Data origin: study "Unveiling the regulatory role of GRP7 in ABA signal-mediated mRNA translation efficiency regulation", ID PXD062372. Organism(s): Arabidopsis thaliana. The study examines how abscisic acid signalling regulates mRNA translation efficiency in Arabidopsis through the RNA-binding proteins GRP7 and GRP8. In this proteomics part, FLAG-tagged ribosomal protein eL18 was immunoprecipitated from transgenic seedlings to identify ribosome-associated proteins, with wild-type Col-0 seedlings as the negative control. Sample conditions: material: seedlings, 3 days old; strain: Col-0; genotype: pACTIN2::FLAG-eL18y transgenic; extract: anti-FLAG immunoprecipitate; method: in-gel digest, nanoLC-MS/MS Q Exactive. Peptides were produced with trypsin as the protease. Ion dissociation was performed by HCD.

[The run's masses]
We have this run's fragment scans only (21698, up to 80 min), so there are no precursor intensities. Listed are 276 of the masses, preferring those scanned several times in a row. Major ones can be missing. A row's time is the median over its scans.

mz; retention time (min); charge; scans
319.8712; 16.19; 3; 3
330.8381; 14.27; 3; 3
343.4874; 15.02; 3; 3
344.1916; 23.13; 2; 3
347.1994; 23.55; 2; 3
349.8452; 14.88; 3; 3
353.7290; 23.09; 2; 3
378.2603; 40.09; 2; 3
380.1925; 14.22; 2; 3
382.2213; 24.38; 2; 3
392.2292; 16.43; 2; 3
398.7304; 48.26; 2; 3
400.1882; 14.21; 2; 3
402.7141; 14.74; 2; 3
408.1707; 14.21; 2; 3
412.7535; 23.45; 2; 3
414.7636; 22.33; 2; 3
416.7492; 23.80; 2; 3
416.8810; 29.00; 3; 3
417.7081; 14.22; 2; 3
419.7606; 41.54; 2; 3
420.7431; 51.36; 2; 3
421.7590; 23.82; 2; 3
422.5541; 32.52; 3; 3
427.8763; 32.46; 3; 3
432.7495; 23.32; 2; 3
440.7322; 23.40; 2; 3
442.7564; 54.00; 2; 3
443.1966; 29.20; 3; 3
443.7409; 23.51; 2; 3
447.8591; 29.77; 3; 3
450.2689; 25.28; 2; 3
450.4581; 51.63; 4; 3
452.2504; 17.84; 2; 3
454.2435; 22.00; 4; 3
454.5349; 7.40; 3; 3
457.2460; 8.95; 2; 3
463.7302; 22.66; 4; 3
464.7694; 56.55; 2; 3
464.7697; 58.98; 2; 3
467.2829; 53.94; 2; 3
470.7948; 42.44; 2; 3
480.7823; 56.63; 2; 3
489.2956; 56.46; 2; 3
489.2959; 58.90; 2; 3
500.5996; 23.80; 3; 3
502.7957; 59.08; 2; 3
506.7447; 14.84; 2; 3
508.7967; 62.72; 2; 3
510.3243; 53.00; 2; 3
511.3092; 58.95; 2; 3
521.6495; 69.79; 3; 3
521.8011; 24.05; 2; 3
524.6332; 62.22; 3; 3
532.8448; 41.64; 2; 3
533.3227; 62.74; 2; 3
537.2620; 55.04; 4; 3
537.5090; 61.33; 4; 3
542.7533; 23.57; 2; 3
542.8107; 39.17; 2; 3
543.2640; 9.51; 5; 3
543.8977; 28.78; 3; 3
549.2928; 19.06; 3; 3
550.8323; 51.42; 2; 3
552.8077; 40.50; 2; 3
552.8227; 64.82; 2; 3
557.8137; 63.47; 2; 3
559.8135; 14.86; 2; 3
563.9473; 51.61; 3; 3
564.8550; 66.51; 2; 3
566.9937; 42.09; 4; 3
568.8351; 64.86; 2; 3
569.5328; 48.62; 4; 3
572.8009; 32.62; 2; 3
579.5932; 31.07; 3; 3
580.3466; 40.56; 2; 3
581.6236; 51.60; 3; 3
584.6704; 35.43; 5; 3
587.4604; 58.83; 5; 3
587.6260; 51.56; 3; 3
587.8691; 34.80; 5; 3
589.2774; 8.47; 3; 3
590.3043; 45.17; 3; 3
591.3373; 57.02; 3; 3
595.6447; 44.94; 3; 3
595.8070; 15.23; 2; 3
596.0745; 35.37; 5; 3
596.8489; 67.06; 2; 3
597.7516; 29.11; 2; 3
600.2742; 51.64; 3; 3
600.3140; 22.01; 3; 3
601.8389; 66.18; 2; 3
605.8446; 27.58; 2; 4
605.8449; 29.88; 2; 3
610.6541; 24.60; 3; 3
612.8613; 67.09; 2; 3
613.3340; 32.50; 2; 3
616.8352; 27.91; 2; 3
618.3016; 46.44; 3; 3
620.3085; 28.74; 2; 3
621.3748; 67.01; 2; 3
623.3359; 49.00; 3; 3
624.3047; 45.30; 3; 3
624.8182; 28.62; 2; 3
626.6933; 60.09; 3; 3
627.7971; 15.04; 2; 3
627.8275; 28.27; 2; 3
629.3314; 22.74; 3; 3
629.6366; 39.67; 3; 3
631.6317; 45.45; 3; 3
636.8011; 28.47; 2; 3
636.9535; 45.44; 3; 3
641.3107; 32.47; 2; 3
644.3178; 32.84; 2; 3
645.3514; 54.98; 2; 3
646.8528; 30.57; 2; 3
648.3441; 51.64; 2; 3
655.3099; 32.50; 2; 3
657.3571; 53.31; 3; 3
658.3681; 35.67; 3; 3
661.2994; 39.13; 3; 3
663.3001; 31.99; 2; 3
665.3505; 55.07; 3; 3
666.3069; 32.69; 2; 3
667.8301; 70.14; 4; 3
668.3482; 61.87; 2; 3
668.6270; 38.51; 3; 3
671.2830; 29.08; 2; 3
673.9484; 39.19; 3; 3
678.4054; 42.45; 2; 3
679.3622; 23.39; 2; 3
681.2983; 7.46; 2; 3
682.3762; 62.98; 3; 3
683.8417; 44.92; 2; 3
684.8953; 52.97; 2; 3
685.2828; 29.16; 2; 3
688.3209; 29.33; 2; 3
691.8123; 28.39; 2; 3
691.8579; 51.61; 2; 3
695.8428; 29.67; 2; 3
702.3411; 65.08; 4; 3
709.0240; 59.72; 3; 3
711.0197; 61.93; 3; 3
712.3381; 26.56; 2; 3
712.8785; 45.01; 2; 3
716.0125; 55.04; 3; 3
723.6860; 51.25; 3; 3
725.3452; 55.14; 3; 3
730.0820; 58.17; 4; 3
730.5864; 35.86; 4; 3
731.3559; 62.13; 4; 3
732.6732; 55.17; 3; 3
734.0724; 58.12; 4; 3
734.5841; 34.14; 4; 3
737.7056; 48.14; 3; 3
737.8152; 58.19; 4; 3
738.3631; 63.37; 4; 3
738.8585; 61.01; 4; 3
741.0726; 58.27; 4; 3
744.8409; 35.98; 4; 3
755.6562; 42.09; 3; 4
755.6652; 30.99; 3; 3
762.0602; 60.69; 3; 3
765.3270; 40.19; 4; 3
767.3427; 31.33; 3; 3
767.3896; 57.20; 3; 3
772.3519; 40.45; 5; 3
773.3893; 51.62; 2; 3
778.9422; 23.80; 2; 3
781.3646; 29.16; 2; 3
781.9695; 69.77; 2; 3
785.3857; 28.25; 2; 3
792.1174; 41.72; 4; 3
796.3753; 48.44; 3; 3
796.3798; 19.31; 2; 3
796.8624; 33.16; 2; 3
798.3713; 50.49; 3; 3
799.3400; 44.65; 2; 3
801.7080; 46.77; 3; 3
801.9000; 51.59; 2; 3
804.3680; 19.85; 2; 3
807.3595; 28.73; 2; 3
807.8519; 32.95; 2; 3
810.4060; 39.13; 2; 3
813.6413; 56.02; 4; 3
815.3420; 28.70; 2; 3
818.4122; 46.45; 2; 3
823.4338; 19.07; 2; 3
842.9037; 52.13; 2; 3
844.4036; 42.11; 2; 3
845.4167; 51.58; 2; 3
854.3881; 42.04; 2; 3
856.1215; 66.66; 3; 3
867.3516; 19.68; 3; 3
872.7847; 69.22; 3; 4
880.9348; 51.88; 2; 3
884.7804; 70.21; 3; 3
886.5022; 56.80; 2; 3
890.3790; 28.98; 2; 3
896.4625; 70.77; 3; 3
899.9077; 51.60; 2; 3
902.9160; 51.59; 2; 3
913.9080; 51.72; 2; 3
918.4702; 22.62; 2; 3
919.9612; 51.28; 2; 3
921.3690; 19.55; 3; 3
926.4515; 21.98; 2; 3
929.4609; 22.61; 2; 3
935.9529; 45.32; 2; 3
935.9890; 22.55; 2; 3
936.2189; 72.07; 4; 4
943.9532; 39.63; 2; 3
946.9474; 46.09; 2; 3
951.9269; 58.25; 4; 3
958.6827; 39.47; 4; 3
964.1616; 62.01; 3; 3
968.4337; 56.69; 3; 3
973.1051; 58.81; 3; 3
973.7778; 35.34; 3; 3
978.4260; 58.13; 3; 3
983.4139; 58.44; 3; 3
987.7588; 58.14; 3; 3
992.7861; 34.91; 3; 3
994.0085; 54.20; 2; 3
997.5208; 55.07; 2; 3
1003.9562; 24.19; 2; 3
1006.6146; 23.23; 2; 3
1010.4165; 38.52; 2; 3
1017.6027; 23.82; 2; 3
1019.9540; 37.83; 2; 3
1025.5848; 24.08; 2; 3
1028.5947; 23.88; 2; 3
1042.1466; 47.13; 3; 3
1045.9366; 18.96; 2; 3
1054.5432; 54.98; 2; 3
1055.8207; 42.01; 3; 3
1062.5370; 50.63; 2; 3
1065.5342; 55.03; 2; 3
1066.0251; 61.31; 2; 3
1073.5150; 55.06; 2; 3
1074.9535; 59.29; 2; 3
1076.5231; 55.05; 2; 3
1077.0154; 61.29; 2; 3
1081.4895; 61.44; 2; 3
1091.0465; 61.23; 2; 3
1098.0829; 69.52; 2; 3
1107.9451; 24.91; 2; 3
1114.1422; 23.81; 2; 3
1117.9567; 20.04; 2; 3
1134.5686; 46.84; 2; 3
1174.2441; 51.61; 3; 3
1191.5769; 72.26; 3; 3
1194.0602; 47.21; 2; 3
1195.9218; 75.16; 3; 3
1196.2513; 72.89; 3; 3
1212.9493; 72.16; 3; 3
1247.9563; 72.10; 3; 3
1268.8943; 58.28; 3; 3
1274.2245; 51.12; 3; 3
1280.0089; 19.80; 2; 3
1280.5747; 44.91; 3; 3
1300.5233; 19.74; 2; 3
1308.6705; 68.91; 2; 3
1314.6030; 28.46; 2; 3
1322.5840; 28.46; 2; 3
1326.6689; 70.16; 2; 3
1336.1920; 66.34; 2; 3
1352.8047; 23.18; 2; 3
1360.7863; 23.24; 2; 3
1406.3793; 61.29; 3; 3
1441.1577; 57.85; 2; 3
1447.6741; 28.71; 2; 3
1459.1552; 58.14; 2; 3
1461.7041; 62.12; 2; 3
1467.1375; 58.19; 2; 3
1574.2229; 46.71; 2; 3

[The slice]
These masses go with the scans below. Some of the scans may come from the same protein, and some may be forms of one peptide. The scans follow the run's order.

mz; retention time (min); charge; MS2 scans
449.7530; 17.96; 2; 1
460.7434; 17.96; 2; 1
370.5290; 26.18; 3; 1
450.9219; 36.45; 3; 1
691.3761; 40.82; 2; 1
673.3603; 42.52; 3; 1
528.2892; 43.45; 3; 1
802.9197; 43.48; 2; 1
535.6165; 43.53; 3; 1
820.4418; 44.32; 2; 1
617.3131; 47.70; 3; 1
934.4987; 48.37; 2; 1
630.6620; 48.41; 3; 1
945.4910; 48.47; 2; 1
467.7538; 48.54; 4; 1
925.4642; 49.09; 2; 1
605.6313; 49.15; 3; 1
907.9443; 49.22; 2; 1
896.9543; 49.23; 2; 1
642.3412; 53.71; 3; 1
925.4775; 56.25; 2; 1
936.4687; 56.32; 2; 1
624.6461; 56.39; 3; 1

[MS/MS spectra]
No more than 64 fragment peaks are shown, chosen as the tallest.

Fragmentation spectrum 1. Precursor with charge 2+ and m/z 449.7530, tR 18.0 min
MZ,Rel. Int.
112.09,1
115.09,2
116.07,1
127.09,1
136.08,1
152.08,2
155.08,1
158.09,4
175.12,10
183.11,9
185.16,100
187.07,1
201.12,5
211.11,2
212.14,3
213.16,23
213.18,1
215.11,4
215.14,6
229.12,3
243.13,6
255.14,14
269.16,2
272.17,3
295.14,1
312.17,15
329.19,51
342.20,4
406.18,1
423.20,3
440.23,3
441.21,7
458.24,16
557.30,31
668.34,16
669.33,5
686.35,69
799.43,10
Candidate peptides:
1) VIEVEGPR | 99%
Protein: Large ribosomal subunit protein uL6z/uL6y (RPL9B, P49209) (or a close relative)
Peak labels:
185.16 → a2
686.35 → y6
329.19 → y3
557.30 → y5
213.16 → b2
458.24 → y4
668.34 → y6-H2O
312.17 → y3-NH3
255.14 → y2-NH3
175.12 → y1
799.43 → y7
441.21 → y4-NH3
215.14 → int(IE-CO)
243.13 → int(IE)
201.12 → int(EV-CO)
158.09 → y1-NH3
342.20 → b3
272.17 → y2
440.23 → y4-H2O
229.12 → int(EV)
211.11 → int(EV-H2O)
127.09 → int(GP-CO)
187.07 → int(EG)
112.09 → Imm-R-NH3
155.08 → int(GP)

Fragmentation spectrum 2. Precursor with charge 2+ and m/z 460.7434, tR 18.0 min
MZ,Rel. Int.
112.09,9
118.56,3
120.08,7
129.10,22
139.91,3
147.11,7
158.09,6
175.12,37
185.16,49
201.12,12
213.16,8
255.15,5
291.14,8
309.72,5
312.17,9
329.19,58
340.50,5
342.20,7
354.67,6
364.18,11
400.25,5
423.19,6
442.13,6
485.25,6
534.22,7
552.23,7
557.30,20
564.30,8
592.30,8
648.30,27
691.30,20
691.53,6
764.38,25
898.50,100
Against scan 1, this peptide measures about 21.98 Da heavier. Shared peaks include scan 1's b2, y1, y3 and y5. Shifted by that mass: that scan's b3 to 364.18.
Candidate peptides:
1) VIEVEGPR, carrying a sodium ion in place of a proton (+21.982 Da) at an undetermined site | 90%
Protein: Large ribosomal subunit protein uL6z/uL6y (RPL9B, P49209) (or a close relative)
Peak labels:
329.19 → y3
185.16 → a2
175.12 → y1
691.30 → y6-NH3
557.30 → y5
364.18 → b3
312.17 → y3-NH3
112.09 → Imm-R-NH3
213.16 → b2
564.30 → a5
592.30 → b5
158.09 → y1-NH3
354.67 → y6 2+
255.15 → y2-NH3

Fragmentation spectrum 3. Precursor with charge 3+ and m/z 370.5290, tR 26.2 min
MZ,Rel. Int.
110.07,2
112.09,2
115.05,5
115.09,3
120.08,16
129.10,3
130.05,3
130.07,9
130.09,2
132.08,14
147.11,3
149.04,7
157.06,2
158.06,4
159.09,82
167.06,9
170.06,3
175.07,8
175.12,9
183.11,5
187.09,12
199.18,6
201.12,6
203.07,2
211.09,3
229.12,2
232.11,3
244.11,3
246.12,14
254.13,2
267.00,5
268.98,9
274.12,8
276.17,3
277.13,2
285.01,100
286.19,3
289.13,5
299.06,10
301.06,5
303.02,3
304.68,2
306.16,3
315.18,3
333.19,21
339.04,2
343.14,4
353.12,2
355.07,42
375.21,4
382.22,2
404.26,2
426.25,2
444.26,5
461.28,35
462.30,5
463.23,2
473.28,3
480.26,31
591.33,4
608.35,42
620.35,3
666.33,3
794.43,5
Candidate peptides:
1) IDSWFGTRK | 99%
Protein: Large ribosomal subunit protein uL6z/uL6y (RPL9B, P49209)
Peak labels:
159.09 → Imm-W
608.35 → y5
461.28 → y4
120.08 → Imm-F
201.12 → a2
444.26 → y4-NH3
794.43 → y6
591.33 → y5-NH3
129.10 → y1-H2O
315.18 → int(GTR)
286.19 → y2-NH3
147.11 → y1
130.09 → y1-NH3
229.12 → b2
304.68 → y5 2+
112.09 → Imm-R-NH3
404.26 → y3

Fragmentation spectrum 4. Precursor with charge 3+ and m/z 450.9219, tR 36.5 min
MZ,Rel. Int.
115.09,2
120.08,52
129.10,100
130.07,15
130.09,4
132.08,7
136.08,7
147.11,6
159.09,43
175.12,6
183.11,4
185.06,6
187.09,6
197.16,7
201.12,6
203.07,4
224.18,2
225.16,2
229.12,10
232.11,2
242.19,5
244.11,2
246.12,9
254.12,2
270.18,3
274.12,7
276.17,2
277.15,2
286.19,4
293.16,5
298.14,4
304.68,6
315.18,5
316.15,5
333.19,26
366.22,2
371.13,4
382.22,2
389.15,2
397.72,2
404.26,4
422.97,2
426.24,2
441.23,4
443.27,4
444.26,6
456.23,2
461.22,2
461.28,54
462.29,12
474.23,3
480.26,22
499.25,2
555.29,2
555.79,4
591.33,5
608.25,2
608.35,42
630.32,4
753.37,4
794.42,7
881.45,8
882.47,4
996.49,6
Compared with scan 3, this peptide measures about 241.18 Da heavier. The peaks in common include that scan's y1, y3, y4, y5, y5 2+ and y6.
Candidate peptides:
1) LKIDSWFGTRK | 99%
Protein: Large ribosomal subunit protein uL6z/uL6y (RPL9B, P49209)
Peak labels:
129.10 → y1-H2O
461.28 → y4
120.08 → Imm-F
159.09 → Imm-W
608.35 → y5
229.12 → int(ID)
246.12 → int(SW-CO)
881.45 → y7
274.12 → int(SW)
794.42 → y6
996.49 → y8
147.11 → y1
201.12 → int(ID-CO)
304.68 → y5 2+
444.26 → y4-NH3
185.06 → int(DS-H2O)
242.19 → b2
591.33 → y5-NH3
315.18 → int(GTR)
316.15 → int(IDS)
371.13 → int(DSW-H2O)
203.07 → int(DS)
441.23 → y7 2+
286.19 → y2-NH3
298.14 → int(IDS-H2O)
404.26 → y3
130.09 → y1-NH3
443.27 → y4-H2O
397.72 → y6 2+
225.16 → b2-NH3
555.29 → y9 2+
224.18 → b2-H2O
389.15 → int(DSW)

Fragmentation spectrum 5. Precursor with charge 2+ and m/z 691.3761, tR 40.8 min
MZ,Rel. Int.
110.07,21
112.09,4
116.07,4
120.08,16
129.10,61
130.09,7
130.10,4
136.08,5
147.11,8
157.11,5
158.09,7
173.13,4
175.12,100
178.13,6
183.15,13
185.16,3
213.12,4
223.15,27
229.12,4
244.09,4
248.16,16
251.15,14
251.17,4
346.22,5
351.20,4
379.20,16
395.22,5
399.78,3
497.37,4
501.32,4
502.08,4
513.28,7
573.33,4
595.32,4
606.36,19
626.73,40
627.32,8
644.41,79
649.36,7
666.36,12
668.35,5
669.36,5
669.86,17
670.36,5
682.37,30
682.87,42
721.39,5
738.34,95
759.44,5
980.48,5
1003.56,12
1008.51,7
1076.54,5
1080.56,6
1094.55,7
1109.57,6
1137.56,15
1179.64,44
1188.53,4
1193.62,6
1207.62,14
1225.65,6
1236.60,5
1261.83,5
Candidate peptides:
1) KVEMLDGVTIVR, carrying a sodium ion in place of a proton (+21.982 Da) at an undetermined site | 40%
Protein: Large ribosomal subunit protein uL6z/uL6y (RPL9B, P49209), if the peptide is right
Peak labels:
175.12 → y1
738.34 → b6
644.41 → y6
682.87 → precursor-NH3 2+
682.37 → precursor-H2O 2+
379.20 → b3
1137.56 → y10-NH3
1003.56 → y9
158.09 → y1-NH3
759.44 → y7
157.11 → y1-H2O
229.12 → int(LD)
351.20 → a3
112.09 → Imm-R-NH3
595.32 → b11-H2O 2+

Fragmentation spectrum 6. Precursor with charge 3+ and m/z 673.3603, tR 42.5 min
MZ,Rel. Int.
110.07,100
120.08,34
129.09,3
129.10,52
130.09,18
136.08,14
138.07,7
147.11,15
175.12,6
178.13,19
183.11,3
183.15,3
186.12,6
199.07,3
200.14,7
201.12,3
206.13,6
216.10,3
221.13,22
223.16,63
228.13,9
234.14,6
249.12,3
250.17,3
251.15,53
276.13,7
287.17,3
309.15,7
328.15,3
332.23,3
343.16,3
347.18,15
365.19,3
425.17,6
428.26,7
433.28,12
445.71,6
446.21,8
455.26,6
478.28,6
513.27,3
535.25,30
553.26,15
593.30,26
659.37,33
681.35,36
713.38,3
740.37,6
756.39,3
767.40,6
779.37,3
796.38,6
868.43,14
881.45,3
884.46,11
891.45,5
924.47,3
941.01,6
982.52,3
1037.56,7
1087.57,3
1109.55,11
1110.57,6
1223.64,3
Candidate peptides:
1) HLNLDFQLIKDPETGKK plus a sodium ion in place of a proton (+21.982 Da), site not determined | 90%
Protein: Large ribosomal subunit protein uL6z/uL6y (RPL9B, P49209)
Peak labels:
110.07 → Imm-H
223.16 → a2
251.15 → b2
129.10 → y1-H2O
681.35 → y6
120.08 → Imm-F
535.25 → int(PE(+21.98)TGK)
593.30 → b5
130.09 → y1-NH3
147.11 → y1
347.18 → b3-H2O
868.43 → b7
433.28 → y4
884.46 → y15 2+
228.13 → int(LN)
1037.56 → y9
276.13 → int(FQ)
200.14 → int(LN-CO)
740.37 → b6
186.12 → int(GK)
796.38 → y7
478.28 → b4
941.01 → y16 2+
365.19 → b3
343.16 → int(NLD)
713.38 → y12 2+
924.47 → y8
287.17 → int(TGK)
332.23 → y3

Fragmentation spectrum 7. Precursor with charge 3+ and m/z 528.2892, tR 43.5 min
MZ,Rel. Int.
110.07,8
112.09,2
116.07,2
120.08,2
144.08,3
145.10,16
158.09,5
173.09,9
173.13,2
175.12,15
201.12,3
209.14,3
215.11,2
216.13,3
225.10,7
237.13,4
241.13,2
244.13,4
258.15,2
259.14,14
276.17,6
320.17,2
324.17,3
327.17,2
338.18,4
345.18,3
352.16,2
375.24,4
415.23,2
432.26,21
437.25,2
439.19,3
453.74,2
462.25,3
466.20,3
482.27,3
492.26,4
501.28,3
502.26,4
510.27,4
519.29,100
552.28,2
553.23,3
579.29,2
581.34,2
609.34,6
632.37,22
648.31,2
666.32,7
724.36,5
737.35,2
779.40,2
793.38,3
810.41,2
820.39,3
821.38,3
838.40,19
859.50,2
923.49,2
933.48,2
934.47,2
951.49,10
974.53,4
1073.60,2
Candidate peptides:
1) TALSHVDNLISGVTR | 99%
Protein: Large ribosomal subunit protein uL6z/uL6y (RPL9B, P49209)
Peak labels:
519.29 → y5
632.37 → y6
432.26 → y4
838.40 → b8
145.10 → a2
175.12 → y1
259.14 → y2-NH3
951.49 → b9
173.09 → b2
110.07 → Imm-H
225.10 → int(SH)
276.17 → y2
609.34 → b6
724.36 → b7
158.09 → y1-NH3
510.27 → b5
375.24 → y3
244.13 → int(SGV)
492.26 → b5-H2O
338.18 → int(LSH)
502.26 → y5-NH3
237.13 → int(HV)
974.53 → y9
821.38 → b8-NH3
201.12 → int(LS)
820.39 → b8-H2O
501.28 → y5-H2O
324.17 → int(SHV)
482.27 → a5
345.18 → int(SGVT)
209.14 → int(HV-CO)
439.19 → int(SHVD)
466.20 → int(HVDN)
810.41 → a8
352.16 → int(HVD)
581.34 → a6
437.25 → int(LSHV)
320.17 → int(LSH-H2O)
859.50 → y8
173.13 → int(LS-CO)
923.49 → a9
1073.60 → y10
415.23 → y4-NH3
933.48 → b9-H2O
258.15 → int(ISG)
112.09 → Imm-R-NH3

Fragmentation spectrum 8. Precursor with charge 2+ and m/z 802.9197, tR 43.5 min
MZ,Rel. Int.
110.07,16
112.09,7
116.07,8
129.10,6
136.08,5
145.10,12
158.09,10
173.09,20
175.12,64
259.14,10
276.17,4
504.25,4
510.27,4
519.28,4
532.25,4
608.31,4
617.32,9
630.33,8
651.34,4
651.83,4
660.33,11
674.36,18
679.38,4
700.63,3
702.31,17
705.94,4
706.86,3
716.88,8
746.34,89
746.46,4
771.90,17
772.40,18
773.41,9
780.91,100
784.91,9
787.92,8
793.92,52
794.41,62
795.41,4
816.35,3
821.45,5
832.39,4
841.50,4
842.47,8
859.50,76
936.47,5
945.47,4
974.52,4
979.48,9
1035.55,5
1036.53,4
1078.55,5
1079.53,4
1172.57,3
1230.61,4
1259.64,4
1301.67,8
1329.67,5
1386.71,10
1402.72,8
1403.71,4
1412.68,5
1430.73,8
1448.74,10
Relative to scan 7, the neutral mass is about 21.98 Da heavier. Shared peaks include scan 7's b2, b5, y1, y2, y5 and y8. Shifted by that mass: that scan's b7 to 746.34.
Candidate peptides:
1) TALSHVDNLISGVTR with a sodium ion in place of a proton (+21.982 Da); the site is not settled | 90%
Protein: Large ribosomal subunit protein uL6z/uL6y (RPL9B, P49209)
Peak labels:
746.34 → b7
859.50 → y8
175.12 → y1
794.41 → precursor-NH3 2+
793.92 → precursor-H2O 2+
173.09 → b2
110.07 → Imm-H
145.10 → a2
660.33 → y12 2+
158.09 → y1-NH3
259.14 → y2-NH3
979.48 → y9-NH3
716.88 → y13 2+
1430.73 → b14
842.47 → y8-NH3
1301.67 → y12-H2O
1402.72 → a14
112.09 → Imm-R-NH3
1078.55 → y10-NH3
1329.67 → b13
510.27 → b5
608.31 → y11-NH3 2+
519.28 → y5
651.34 → y12-H2O 2+
1230.61 → b12
841.50 → y8-H2O
651.83 → y12-NH3 2+
276.17 → y2
706.86 → b14-H2O 2+

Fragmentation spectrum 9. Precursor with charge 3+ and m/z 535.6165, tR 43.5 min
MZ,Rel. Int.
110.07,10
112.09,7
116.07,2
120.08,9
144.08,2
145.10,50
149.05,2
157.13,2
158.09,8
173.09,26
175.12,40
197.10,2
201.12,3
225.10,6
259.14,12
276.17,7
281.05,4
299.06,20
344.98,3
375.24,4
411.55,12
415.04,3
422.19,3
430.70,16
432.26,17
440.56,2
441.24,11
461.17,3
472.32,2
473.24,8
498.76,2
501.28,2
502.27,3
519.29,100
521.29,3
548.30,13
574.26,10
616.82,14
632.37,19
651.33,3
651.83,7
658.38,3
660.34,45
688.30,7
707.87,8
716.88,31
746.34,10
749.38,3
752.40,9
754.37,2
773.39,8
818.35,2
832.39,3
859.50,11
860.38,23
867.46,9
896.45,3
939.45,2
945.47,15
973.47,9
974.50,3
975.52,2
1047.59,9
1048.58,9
Same neutral mass as scan 8, at another charge and at about the same time. Shared peaks include that scan's b2, b7, y1, y2, y5, y8, y12 2+ and y13 2+.
Candidate peptides:
1) TALSHVDNLISGVTR and a sodium ion in place of a proton (+21.982 Da), position not fixed by the fragments | 90%
Protein: Large ribosomal subunit protein uL6z/uL6y (RPL9B, P49209)
Peak labels:
519.29 → y5
145.10 → a2
660.34 → y12 2+
175.12 → y1
716.88 → y13 2+
173.09 → b2
860.38 → b8
632.37 → y6
432.26 → y4
430.70 → b8 2+
945.47 → a9
616.82 → y11 2+
548.30 → y10 2+
259.14 → y2-NH3
859.50 → y8
110.07 → Imm-H
746.34 → b7
752.40 → y14 2+
973.47 → b9
158.09 → y1-NH3
707.87 → y13-H2O 2+
651.83 → y12-NH3 2+
112.09 → Imm-R-NH3
276.17 → y2
225.10 → int(SH)
375.24 → y3
461.17 → int(SHVD(+21.98))
201.12 → int(LS)
651.33 → y12-H2O 2+
832.39 → a8
502.27 → y5-NH3
422.19 → b8-NH3 2+
501.28 → y5-H2O
498.76 → y9 2+
197.10 → int(SH-CO)
440.56 → y12 3+

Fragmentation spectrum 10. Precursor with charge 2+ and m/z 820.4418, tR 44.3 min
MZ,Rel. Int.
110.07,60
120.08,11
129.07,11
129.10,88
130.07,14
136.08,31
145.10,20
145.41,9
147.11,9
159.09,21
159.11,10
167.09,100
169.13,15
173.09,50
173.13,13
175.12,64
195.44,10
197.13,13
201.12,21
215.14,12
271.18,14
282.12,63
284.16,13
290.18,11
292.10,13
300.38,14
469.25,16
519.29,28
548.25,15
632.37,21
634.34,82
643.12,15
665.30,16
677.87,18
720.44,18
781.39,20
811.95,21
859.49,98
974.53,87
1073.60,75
Compared with scan 7, the neutral mass is about 57.02 Da heavier. The peaks in common include scan 7's b2, y1, y5, y6, y8, y9 and y10. Moved by the same mass: scan 7's b7 to 781.39.
Candidate peptides:
1) TALSH(+57.02)VDNLISGVTR | 90%
Protein: Large ribosomal subunit protein uL6z/uL6y (RPL9B, P49209)
Peak labels:
859.49 → y8
974.53 → y9
634.34 → y11 2+
1073.60 → y10
175.12 → y1
282.12 → int(SH(+57.02))
110.07 → Imm-H
173.09 → b2
519.29 → y5
632.37 → y6
201.12 → int(LS)
145.10 → a2
781.39 → b7
677.87 → y12 2+
173.13 → int(LS-CO)

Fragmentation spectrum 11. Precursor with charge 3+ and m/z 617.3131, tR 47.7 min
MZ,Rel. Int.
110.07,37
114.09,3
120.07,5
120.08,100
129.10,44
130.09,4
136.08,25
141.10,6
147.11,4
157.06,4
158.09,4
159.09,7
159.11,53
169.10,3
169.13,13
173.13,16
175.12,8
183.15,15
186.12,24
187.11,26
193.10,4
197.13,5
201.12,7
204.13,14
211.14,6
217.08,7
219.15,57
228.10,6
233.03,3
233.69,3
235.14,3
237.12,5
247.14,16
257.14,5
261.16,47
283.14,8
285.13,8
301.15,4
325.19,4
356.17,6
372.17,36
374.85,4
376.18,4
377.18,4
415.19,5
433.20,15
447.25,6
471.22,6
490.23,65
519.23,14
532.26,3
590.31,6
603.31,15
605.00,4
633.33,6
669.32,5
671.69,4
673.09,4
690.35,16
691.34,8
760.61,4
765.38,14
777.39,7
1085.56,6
Candidate peptides:
1) FVYAHFPINASIGGD(+57.02)GK | 70%
Protein: Large ribosomal subunit protein uL6z/uL6y (RPL9B, P49209), if the peptide is right
Peak labels:
120.08 → Imm-F
490.23 → y5
219.15 → a2
129.10 → y1-H2O
110.07 → Imm-H
372.17 → int(YAH)
187.11 → y2-NH3
136.08 → Imm-Y
186.12 → y2-H2O
247.14 → b2
173.13 → int(SI-CO)
603.31 → y6
433.20 → y4
183.15 → int(PI-CO)
519.23 → int(YAHF)
204.13 → y2
285.13 → int(HF)
201.12 → int(SI)
211.14 → int(PI)
356.17 → int(AHF)
1085.56 → y11
257.14 → int(HF-CO)
415.19 → y4-H2O
147.11 → y1
376.18 → y3
130.09 → y1-NH3
325.19 → int(PIN)

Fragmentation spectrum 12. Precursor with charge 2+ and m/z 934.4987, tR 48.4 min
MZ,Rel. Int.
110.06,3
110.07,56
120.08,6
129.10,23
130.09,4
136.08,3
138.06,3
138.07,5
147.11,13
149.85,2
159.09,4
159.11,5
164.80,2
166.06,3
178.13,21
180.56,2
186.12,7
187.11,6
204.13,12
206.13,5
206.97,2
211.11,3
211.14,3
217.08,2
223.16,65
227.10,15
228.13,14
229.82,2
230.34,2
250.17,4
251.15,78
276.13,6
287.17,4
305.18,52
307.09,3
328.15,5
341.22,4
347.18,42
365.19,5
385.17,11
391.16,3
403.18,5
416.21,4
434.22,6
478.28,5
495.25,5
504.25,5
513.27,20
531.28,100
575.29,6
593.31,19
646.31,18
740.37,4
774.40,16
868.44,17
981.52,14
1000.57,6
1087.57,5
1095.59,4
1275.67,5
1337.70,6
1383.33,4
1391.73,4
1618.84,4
Relative to scan 6, the neutral mass is about 150.08 Da lighter. Shared peaks include scan 6's b2, b3, b4, b5, b6, b7 and y1. Moved by the same mass: scan 6's y6 to 531.28 (y5 here), y7 to 646.31 (y6 here), y8 to 774.40 (y7 here).
Candidate peptides:
1) HLNLDFQLIKDPETGK | 99%
Protein: Large ribosomal subunit protein uL6z/uL6y (RPL9B, P49209)
Peak labels:
531.28 → y5
251.15 → b2
223.16 → a2
110.07 → Imm-H
305.18 → y3
347.18 → b3-H2O
129.10 → y1-H2O
513.27 → y5-H2O
593.31 → b5
646.31 → y6
868.44 → b7
774.40 → y7
227.10 → int(PE)
228.13 → int(LN)
981.52 → b8
147.11 → y1
204.13 → y2
385.17 → int(PETG)
186.12 → y2-H2O
187.11 → y2-NH3
434.22 → y4
1337.70 → b11
276.13 → int(FQ)
1000.57 → y9
575.29 → b5-H2O
120.08 → Imm-F
478.28 → b4
328.15 → int(PET)
365.19 → b3
504.25 → int(LDFQ)
416.21 → y4-H2O
341.22 → int(LNL)
740.37 → b6
287.17 → y3-H2O
130.09 → y1-NH3
391.16 → int(DFQ)

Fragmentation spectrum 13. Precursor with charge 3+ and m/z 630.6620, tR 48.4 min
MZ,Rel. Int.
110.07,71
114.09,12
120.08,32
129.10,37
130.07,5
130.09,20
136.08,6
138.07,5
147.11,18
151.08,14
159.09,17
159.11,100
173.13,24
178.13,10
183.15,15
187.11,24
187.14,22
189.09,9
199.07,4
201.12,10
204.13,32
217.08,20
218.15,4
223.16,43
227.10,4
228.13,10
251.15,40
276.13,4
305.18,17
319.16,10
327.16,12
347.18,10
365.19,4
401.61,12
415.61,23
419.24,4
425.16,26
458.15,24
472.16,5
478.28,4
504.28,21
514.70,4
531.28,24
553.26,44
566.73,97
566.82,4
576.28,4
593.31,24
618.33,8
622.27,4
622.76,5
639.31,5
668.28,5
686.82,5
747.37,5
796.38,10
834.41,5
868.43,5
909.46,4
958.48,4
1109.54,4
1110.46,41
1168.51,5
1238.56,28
Compared with scan 12, the neutral mass is about 21.98 Da heavier. Shared peaks include scan 12's b2, b3, b4, b5, b7, y1, y2 and y3. Moved by the same mass: that scan's y5 to 553.26, y6 to 668.28, y7 to 796.38.
Candidate peptides:
1) HLNLDFQLIKDPETGK plus a sodium ion in place of a proton (+21.982 Da), site not determined | 90%
Protein: Large ribosomal subunit protein uL6z/uL6y (RPL9B, P49209)
Peak labels:
110.07 → Imm-H
553.26 → y5
223.16 → a2
251.15 → b2
129.10 → y1-H2O
120.08 → Imm-F
204.13 → y2
593.31 → b5
187.11 → y2-NH3
130.09 → y1-NH3
147.11 → y1
305.18 → y3
796.38 → y7
347.18 → b3-H2O
868.43 → b7
668.28 → y6
576.28 → b5-NH3
909.46 → y8
478.28 → b4
365.19 → b3

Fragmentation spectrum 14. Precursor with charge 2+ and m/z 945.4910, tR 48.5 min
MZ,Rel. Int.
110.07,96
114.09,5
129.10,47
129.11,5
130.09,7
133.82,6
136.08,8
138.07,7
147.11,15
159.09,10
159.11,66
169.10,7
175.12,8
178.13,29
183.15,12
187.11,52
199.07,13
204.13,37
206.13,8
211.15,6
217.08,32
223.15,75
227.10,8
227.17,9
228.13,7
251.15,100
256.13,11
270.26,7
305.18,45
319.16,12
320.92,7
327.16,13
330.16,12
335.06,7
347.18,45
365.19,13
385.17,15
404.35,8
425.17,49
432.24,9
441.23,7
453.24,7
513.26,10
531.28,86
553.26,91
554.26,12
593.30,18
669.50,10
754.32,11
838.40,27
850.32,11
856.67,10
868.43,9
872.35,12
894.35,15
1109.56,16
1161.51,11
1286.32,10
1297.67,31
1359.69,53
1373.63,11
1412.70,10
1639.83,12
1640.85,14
The same neutral mass as scan 13, in a different charge state and at about the same time. A modification may sit on another residue here, which would move the fragments between the two sites. The peaks in common include scan 13's b2, b3, b5, b7, y1, y2 and y3.
Candidate peptides:
1) HLNLDFQLIKDPETGK, carrying a sodium ion in place of a proton (+21.982 Da) at an undetermined site | 90%
Protein: Large ribosomal subunit protein uL6z/uL6y (RPL9B, P49209)
Peak labels:
251.15 → b2
110.07 → Imm-H
531.28 → y5
223.15 → a2
1359.69 → b11
187.11 → y2-NH3
129.10 → y1-H2O
347.18 → b3-H2O
305.18 → y3
204.13 → y2
1297.67 → y11
593.30 → b5
385.17 → int(PETG)
147.11 → y1
1640.85 → y14 isotope
365.19 → b3
1639.83 → y14
1412.70 → y12
513.26 → y5-H2O
227.17 → int(LI)
868.43 → b7
227.10 → int(PE)
130.09 → y1-NH3
228.13 → int(LN)

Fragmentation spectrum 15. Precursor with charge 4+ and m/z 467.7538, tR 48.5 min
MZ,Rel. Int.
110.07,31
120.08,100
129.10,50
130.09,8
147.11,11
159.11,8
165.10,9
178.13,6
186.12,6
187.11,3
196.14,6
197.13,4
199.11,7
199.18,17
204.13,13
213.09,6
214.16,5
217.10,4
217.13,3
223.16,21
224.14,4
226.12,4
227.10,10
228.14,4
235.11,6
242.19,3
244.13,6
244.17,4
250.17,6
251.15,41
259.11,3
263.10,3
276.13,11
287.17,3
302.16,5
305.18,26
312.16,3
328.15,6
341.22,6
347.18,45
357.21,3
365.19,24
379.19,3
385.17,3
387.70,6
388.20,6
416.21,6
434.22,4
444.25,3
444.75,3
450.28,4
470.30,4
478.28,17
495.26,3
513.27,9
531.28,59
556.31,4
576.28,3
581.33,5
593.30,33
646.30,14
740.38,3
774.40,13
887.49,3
The same neutral mass as scan 12, at another charge and at about the same time. Recurring here: that scan's b5, y1, y2, y3, y4, y5, y6 and y7.
Candidate peptides:
1) HLNLDFQLIKDPETGK | 99%
Protein: Large ribosomal subunit protein uL6z/uL6y (RPL9B, P49209)
Peak labels:
120.08 → Imm-F
531.28 → y5
129.10 → y1-H2O
347.18 → b3-H2O
251.15 → b2
593.30 → b5
110.07 → Imm-H
305.18 → y3
365.19 → b3
223.16 → a2
478.28 → b4
646.30 → y6
204.13 → y2
774.40 → y7
276.13 → int(FQ)
147.11 → y1
227.10 → int(PE)
513.27 → y5-H2O
130.09 → y1-NH3
199.11 → int(PE-CO)
213.09 → int(DP)
328.15 → int(PET)
341.22 → int(LNL)
235.11 → int(DF-CO)
387.70 → y7 2+
186.12 → y2-H2O
244.13 → int(KD)
416.21 → y4-H2O
450.28 → a4
470.30 → int(LIKD)
556.31 → y10-NH3 2+
434.22 → y4
228.14 → int(LN)
242.19 → int(IK)
379.19 → y7-NH3 2+
576.28 → b5-NH3
385.17 → int(PETG)
444.75 → y8 2+ isotope
187.11 → y2-NH3
357.21 → int(IKD)
263.10 → int(DF)
287.17 → y3-H2O
444.25 → y8 2+

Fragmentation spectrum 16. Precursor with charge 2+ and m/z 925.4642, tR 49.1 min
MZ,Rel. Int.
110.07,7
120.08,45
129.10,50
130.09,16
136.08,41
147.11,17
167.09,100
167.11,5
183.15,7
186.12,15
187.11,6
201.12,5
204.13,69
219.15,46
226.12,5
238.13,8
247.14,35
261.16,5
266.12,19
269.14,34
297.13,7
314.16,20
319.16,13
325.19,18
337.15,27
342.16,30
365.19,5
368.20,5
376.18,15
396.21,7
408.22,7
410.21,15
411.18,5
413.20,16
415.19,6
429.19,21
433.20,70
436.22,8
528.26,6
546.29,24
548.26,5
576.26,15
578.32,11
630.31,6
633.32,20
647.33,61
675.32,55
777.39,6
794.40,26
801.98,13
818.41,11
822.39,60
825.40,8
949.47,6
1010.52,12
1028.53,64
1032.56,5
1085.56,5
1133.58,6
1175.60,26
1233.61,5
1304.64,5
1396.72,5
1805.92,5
Candidate peptides:
1) FVYAH(+57.02)FPINASIGGDGK | 75%
Protein: Large ribosomal subunit protein uL6z/uL6y (RPL9B, P49209), if the peptide is right
Peak labels:
433.20 → y5
204.13 → y2
1028.53 → y11
647.33 → a5
822.39 → b6
675.32 → b5
129.10 → y1-H2O
219.15 → a2
120.08 → Imm-F
136.08 → Imm-Y
247.14 → b2
342.16 → int(H(+57.02)F)
794.40 → a6
1175.60 → y12
546.29 → y6
429.19 → int(YAH(+57.02))
633.32 → y7
314.16 → int(H(+57.02)F-CO)
266.12 → int(AH(+57.02))
325.19 → int(PIN)
147.11 → y1
413.20 → int(AH(+57.02)F)
130.09 → y1-NH3
186.12 → y2-H2O
376.18 → y4
576.26 → int(YAH(+57.02)F)
410.21 → b3
319.16 → y3
1010.52 → y11-H2O
818.41 → y9
238.13 → int(AH(+57.02)-CO)
110.07 → Imm-H
415.19 → y5-H2O
187.11 → y2-NH3
201.12 → int(SI)
1304.64 → b11

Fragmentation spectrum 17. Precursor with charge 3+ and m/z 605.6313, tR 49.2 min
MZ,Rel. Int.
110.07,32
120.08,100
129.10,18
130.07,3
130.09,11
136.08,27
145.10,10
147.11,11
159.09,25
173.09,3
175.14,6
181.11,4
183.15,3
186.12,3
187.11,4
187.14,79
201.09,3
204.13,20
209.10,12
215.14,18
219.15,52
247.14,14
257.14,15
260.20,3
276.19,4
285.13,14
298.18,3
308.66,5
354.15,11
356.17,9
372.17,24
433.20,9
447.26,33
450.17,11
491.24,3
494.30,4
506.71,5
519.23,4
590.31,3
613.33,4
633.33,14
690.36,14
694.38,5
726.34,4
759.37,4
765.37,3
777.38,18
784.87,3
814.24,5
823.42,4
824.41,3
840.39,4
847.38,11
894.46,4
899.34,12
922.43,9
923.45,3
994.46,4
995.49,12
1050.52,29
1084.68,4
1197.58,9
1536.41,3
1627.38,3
Candidate peptides: not identified

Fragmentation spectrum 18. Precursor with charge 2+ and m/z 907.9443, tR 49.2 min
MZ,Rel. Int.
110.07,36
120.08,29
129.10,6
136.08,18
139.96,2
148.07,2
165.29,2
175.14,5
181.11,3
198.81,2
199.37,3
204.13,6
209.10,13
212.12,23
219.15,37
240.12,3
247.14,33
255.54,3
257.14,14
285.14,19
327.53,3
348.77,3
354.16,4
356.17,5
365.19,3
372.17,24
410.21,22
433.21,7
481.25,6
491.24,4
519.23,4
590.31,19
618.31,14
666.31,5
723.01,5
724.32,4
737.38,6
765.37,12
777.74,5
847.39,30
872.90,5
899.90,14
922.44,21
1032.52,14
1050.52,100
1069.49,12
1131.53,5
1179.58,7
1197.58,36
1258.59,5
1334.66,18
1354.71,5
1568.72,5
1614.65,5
Candidate peptides:
1) FVYAHFPINASIGGDGK and a sodium ion in place of a proton (+21.982 Da), position not fixed by the fragments | 40%
Protein: Large ribosomal subunit protein uL6z/uL6y (RPL9B, P49209), if the peptide is right
Peak labels:
1050.52 → y11
219.15 → a2
110.07 → Imm-H
1197.58 → y12
247.14 → b2
120.08 → Imm-F
372.17 → int(YAH)
410.21 → b3
285.14 → int(HF)
590.31 → a5
1334.66 → y13
136.08 → Imm-Y
1032.52 → y11-H2O
257.14 → int(HF-CO)
618.31 → b5
209.10 → int(AH)
765.37 → b6
1179.58 → y12-H2O
204.13 → y2
129.10 → y1-H2O
737.38 → a6
481.25 → b4
356.17 → int(AHF)
181.11 → int(AH-CO)

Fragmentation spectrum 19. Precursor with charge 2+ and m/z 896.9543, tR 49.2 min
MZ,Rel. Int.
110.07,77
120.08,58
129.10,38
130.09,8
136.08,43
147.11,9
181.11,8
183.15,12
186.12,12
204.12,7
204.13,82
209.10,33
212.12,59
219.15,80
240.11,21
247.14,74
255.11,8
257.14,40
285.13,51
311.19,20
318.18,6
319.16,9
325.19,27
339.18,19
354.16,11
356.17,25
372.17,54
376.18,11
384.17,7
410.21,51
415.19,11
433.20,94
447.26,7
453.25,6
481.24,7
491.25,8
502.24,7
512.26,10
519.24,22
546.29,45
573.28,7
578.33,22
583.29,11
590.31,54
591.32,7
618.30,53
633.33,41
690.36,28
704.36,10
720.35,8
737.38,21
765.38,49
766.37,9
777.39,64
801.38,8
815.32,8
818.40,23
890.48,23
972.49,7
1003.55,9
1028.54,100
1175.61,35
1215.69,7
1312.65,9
Candidate peptides:
1) FVYAHFPINASIGGDGK | 99%
Protein: Large ribosomal subunit protein uL6z/uL6y (RPL9B, P49209)
Peak labels:
1028.54 → y11
433.20 → y5
204.13 → y2
219.15 → a2
110.07 → Imm-H
247.14 → b2
120.08 → Imm-F
372.17 → int(YAH)
590.31 → a5
618.30 → b5
410.21 → b3
285.13 → int(HF)
765.38 → b6
546.29 → y6
136.08 → Imm-Y
633.33 → y7
257.14 → int(HF-CO)
129.10 → y1-H2O
1175.61 → y12
209.10 → int(AH)
325.19 → int(PIN)
356.17 → int(AHF)
818.40 → y9
519.24 → int(YAHF)
737.38 → a6
186.12 → y2-H2O
415.19 → y5-H2O
376.18 → y4
704.36 → y8
1312.65 → y13
319.16 → y3
147.11 → y1
181.11 → int(AH-CO)
130.09 → y1-NH3
801.38 → y9-NH3
481.24 → b4
453.25 → a4

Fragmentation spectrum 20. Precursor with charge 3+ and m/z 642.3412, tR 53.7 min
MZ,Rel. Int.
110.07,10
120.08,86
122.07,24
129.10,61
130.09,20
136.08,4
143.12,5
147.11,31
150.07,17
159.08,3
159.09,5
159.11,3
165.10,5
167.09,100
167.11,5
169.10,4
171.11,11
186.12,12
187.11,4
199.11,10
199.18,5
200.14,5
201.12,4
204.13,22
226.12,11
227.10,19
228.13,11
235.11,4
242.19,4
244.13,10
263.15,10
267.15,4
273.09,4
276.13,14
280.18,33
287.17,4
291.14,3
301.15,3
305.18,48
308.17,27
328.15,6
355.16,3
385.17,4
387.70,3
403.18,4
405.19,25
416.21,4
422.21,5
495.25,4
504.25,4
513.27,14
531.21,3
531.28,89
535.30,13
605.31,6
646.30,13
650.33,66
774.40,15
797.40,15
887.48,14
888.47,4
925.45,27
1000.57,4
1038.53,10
Against scan 15, this peptide measures about 57.02 Da heavier. Recurring here: scan 15's y1, y2, y3, y5, y6, y7 and y7 2+. Shifted by that mass: that scan's b2 to 308.17, b3 to 422.21, b4 to 535.30, b5 to 650.33.
Candidate peptides:
1) (+57.02)-HLNLDFQLIKDPETGK | 60%
2) H(+57.02)LNLDFQLIKDPETGK | 15%
Protein: Large ribosomal subunit protein uL6z/uL6y (RPL9B, P49209), if the peptide is right
Peak labels for the first candidate:
167.09 → a1
531.28 → y5
120.08 → Imm-F
650.33 → b5
129.10 → y1-H2O
305.18 → y3
280.18 → a2
147.11 → y1
925.45 → b7
308.17 → b2
405.19 → b3-NH3
204.13 → y2
130.09 → y1-NH3
227.10 → int(PE)
774.40 → y7
797.40 → b6
513.27 → y5-H2O
887.48 → y8
276.13 → int(FQ)
535.30 → b4
646.30 → y6
186.12 → y2-H2O
228.13 → int(LN)
199.11 → int(PE-CO)
1038.53 → b8
110.07 → Imm-H
244.13 → int(KD)
328.15 → int(PET)
200.14 → int(LN-CO)
422.21 → b3
242.19 → int(IK)
287.17 → y3-H2O
187.11 → y2-NH3
1000.57 → y9
385.17 → int(PETG)
504.25 → int(LDFQ)
416.21 → y4-H2O
159.08 → int(TG)
387.70 → y7 2+

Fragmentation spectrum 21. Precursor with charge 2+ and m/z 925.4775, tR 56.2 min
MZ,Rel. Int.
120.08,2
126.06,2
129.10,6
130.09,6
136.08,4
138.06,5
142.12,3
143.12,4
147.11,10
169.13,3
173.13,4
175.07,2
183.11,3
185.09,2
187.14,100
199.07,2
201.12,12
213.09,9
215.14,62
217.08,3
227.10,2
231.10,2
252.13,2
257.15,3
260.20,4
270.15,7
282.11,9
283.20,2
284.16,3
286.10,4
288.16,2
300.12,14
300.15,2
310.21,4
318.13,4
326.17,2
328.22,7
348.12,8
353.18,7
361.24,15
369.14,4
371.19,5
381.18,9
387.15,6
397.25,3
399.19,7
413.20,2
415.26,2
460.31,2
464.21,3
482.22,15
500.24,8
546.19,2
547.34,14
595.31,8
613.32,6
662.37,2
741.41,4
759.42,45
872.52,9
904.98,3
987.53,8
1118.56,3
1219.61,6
Candidate peptides:
1) TILSSETMDIPDSVTIK | 99%
Protein: Large ribosomal subunit protein uL6z/uL6y (RPL9B, P49209)
Peak labels:
187.14 → a2
215.14 → b2
759.42 → y7
361.24 → y3
547.34 → y5
300.12 → int(PDS)
201.12 → int(LS)
147.11 → y1
872.52 → y8
213.09 → int(PD)
282.11 → int(PDS-H2O)
987.53 → y9
500.24 → int(PDSVT)
348.12 → int(TMD)
270.15 → int(LSS-H2O)
328.22 → b3
399.19 → int(PDSV)
1219.61 → y11
129.10 → y1-H2O
613.32 → b6-H2O
130.09 → y1-NH3
318.13 → int(SET)
741.41 → y7-H2O
310.21 → b3-H2O
260.20 → y2
173.13 → int(LS-CO)
1118.56 → y10
217.08 → int(SE)
397.25 → b4-H2O
183.11 → int(LS-H2O)
185.09 → int(PD-CO)
415.26 → b4
199.07 → int(SE-H2O)
288.16 → int(LSS)
231.10 → int(ET)
326.17 → int(DIP)
413.20 → int(IPDS)
460.31 → y4
662.37 → y6
175.07 → int(SS)

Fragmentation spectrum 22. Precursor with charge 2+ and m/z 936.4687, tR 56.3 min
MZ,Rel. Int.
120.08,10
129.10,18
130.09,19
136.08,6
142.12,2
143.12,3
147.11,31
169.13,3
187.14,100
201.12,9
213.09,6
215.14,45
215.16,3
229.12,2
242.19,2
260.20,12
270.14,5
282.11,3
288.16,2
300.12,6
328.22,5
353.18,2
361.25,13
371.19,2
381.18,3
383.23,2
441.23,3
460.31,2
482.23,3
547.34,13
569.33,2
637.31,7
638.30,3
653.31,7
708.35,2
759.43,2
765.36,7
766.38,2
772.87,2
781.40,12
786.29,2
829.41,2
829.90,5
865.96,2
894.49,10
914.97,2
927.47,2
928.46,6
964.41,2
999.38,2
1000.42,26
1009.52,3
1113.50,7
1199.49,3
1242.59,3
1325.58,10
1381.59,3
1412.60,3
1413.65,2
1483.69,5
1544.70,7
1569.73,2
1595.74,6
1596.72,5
Relative to scan 21, this peptide measures about 21.98 Da heavier. The peaks in common include that scan's b2, b3, y1, y2, y3, y4, y5 and y7. Moved by the same mass: that scan's y9 to 1009.52.
Candidate peptides:
1) TILSSETMDIPDSVTIK plus a sodium ion in place of a proton (+21.982 Da), site not determined | 90%
Protein: Large ribosomal subunit protein uL6z/uL6y (RPL9B, P49209)
Peak labels:
187.14 → a2
215.14 → b2
147.11 → y1
1000.42 → b9
130.09 → y1-NH3
129.10 → y1-H2O
361.25 → y3
547.34 → y5
260.20 → y2
1325.58 → b12
201.12 → int(LS)
1113.50 → b10
1544.70 → y14
300.12 → int(PDS)
213.09 → int(PD)
270.14 → int(LSS-H2O)
328.22 → b3
282.11 → int(PDS-H2O)
1412.60 → b13
1009.52 → y9
460.31 → y4
829.41 → y15 2+
759.43 → y7
288.16 → int(LSS)
772.87 → y14 2+
927.47 → precursor-H2O 2+
242.19 → y2-H2O

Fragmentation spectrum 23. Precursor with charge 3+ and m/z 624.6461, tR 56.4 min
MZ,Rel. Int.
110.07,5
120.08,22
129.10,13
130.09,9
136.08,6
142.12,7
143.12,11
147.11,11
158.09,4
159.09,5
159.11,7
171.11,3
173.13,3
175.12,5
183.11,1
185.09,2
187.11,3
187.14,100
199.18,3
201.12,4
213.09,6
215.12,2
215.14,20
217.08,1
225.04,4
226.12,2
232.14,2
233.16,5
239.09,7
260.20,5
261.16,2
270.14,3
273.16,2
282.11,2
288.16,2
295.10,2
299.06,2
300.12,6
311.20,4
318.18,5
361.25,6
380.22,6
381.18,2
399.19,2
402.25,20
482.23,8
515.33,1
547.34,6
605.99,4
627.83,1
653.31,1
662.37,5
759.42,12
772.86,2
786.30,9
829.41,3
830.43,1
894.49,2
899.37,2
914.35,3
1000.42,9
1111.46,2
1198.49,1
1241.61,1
Same neutral mass as scan 22, at another charge and at about the same time. Shared peaks include scan 22's b9, y1, y2, y3, y5, y7, y14 2+ and y15 2+.
Candidate peptides:
1) TILSSETMDIPDSVTIK plus a sodium ion in place of a proton (+21.982 Da), site not determined | 90%
Protein: Large ribosomal subunit protein uL6z/uL6y (RPL9B, P49209)
Peak labels:
187.14 → a2
215.14 → b2
129.10 → y1-H2O
759.42 → y7
147.11 → y1
130.09 → y1-NH3
1000.42 → b9
159.11 → int(SV-CO)
380.22 → y7 2+
361.25 → y3
213.09 → int(PD)
300.12 → int(PDS)
547.34 → y5
260.20 → y2
662.37 → y6
201.12 → int(LS)
270.14 → int(LSS-H2O)
173.13 → int(LS-CO)
829.41 → y15 2+
187.11 → int(SV)
399.19 → int(PDSV)
185.09 → int(PD-CO)
772.86 → y14 2+
282.11 → int(PDS-H2O)
288.16 → int(LSS)
183.11 → int(LS-H2O)
217.08 → int(SE)
1241.61 → y11

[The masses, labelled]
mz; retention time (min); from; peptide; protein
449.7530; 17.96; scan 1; VIEVEGPR; RPL9B (or a close relative)
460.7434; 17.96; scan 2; VIEVEGPR, carrying a sodium ion in place of a proton (+21.982 Da) at an undetermined site; RPL9B (or a close relative)
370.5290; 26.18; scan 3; IDSWFGTRK; RPL9B
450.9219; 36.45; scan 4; LKIDSWFGTRK; RPL9B
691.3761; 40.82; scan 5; KVEMLDGVTIVR, carrying a sodium ion in place of a proton (+21.982 Da) at an undetermined site (only a guess); RPL9B, if the peptide is right
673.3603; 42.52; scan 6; HLNLDFQLIKDPETGKK + a sodium ion in place of a proton (+21.982 Da) (site open); RPL9B
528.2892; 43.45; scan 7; TALSHVDNLISGVTR; RPL9B
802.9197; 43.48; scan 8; TALSHVDNLISGVTR, carrying a sodium ion in place of a proton (+21.982 Da) at an undetermined site; RPL9B
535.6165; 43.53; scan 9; TALSHVDNLISGVTR with a sodium ion in place of a proton (+21.982 Da); the site is not settled; RPL9B
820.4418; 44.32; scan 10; TALSH(+57.02)VDNLISGVTR; RPL9B
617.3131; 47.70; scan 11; FVYAHFPINASIGGD(+57.02)GK (uncertain); RPL9B, if the peptide is right
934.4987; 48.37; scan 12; HLNLDFQLIKDPETGK; RPL9B
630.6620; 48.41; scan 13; HLNLDFQLIKDPETGK with a sodium ion in place of a proton (+21.982 Da); the site is not settled; RPL9B
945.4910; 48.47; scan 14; HLNLDFQLIKDPETGK and a sodium ion in place of a proton (+21.982 Da), position not fixed by the fragments; RPL9B
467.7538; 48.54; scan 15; HLNLDFQLIKDPETGK; RPL9B
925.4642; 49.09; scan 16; FVYAH(+57.02)FPINASIGGDGK (uncertain); RPL9B, if the peptide is right
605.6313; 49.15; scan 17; no label; -
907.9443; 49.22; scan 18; FVYAHFPINASIGGDGK, carrying a sodium ion in place of a proton (+21.982 Da) at an undetermined site (only a guess); RPL9B, if the peptide is right
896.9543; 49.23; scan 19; FVYAHFPINASIGGDGK; RPL9B
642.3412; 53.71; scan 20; (+57.02)-HLNLDFQLIKDPETGK (uncertain); RPL9B, if the peptide is right
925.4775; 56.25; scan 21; TILSSETMDIPDSVTIK; RPL9B
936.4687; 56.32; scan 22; TILSSETMDIPDSVTIK and a sodium ion in place of a proton (+21.982 Da), position not fixed by the fragments; RPL9B
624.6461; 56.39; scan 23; TILSSETMDIPDSVTIK with a sodium ion in place of a proton (+21.982 Da) (unlocalised); RPL9B

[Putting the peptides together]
- Scans 1, 2, 3, 4, 6, 7, 8, 9, 10, 12, 13, 14, 15, 19, 21, 22 and 23: 8 peptides of Large ribosomal subunit protein uL6z/uL6y (RPL9B, P49209). These scans cover residues 3-19, 24-31, 40-56, 58-68, 75-89 and 97-113 of its 194 residues. 1 of the peptides could also come from a close relative. Scans 5, 11, 16, 18 and 20 may belong here too.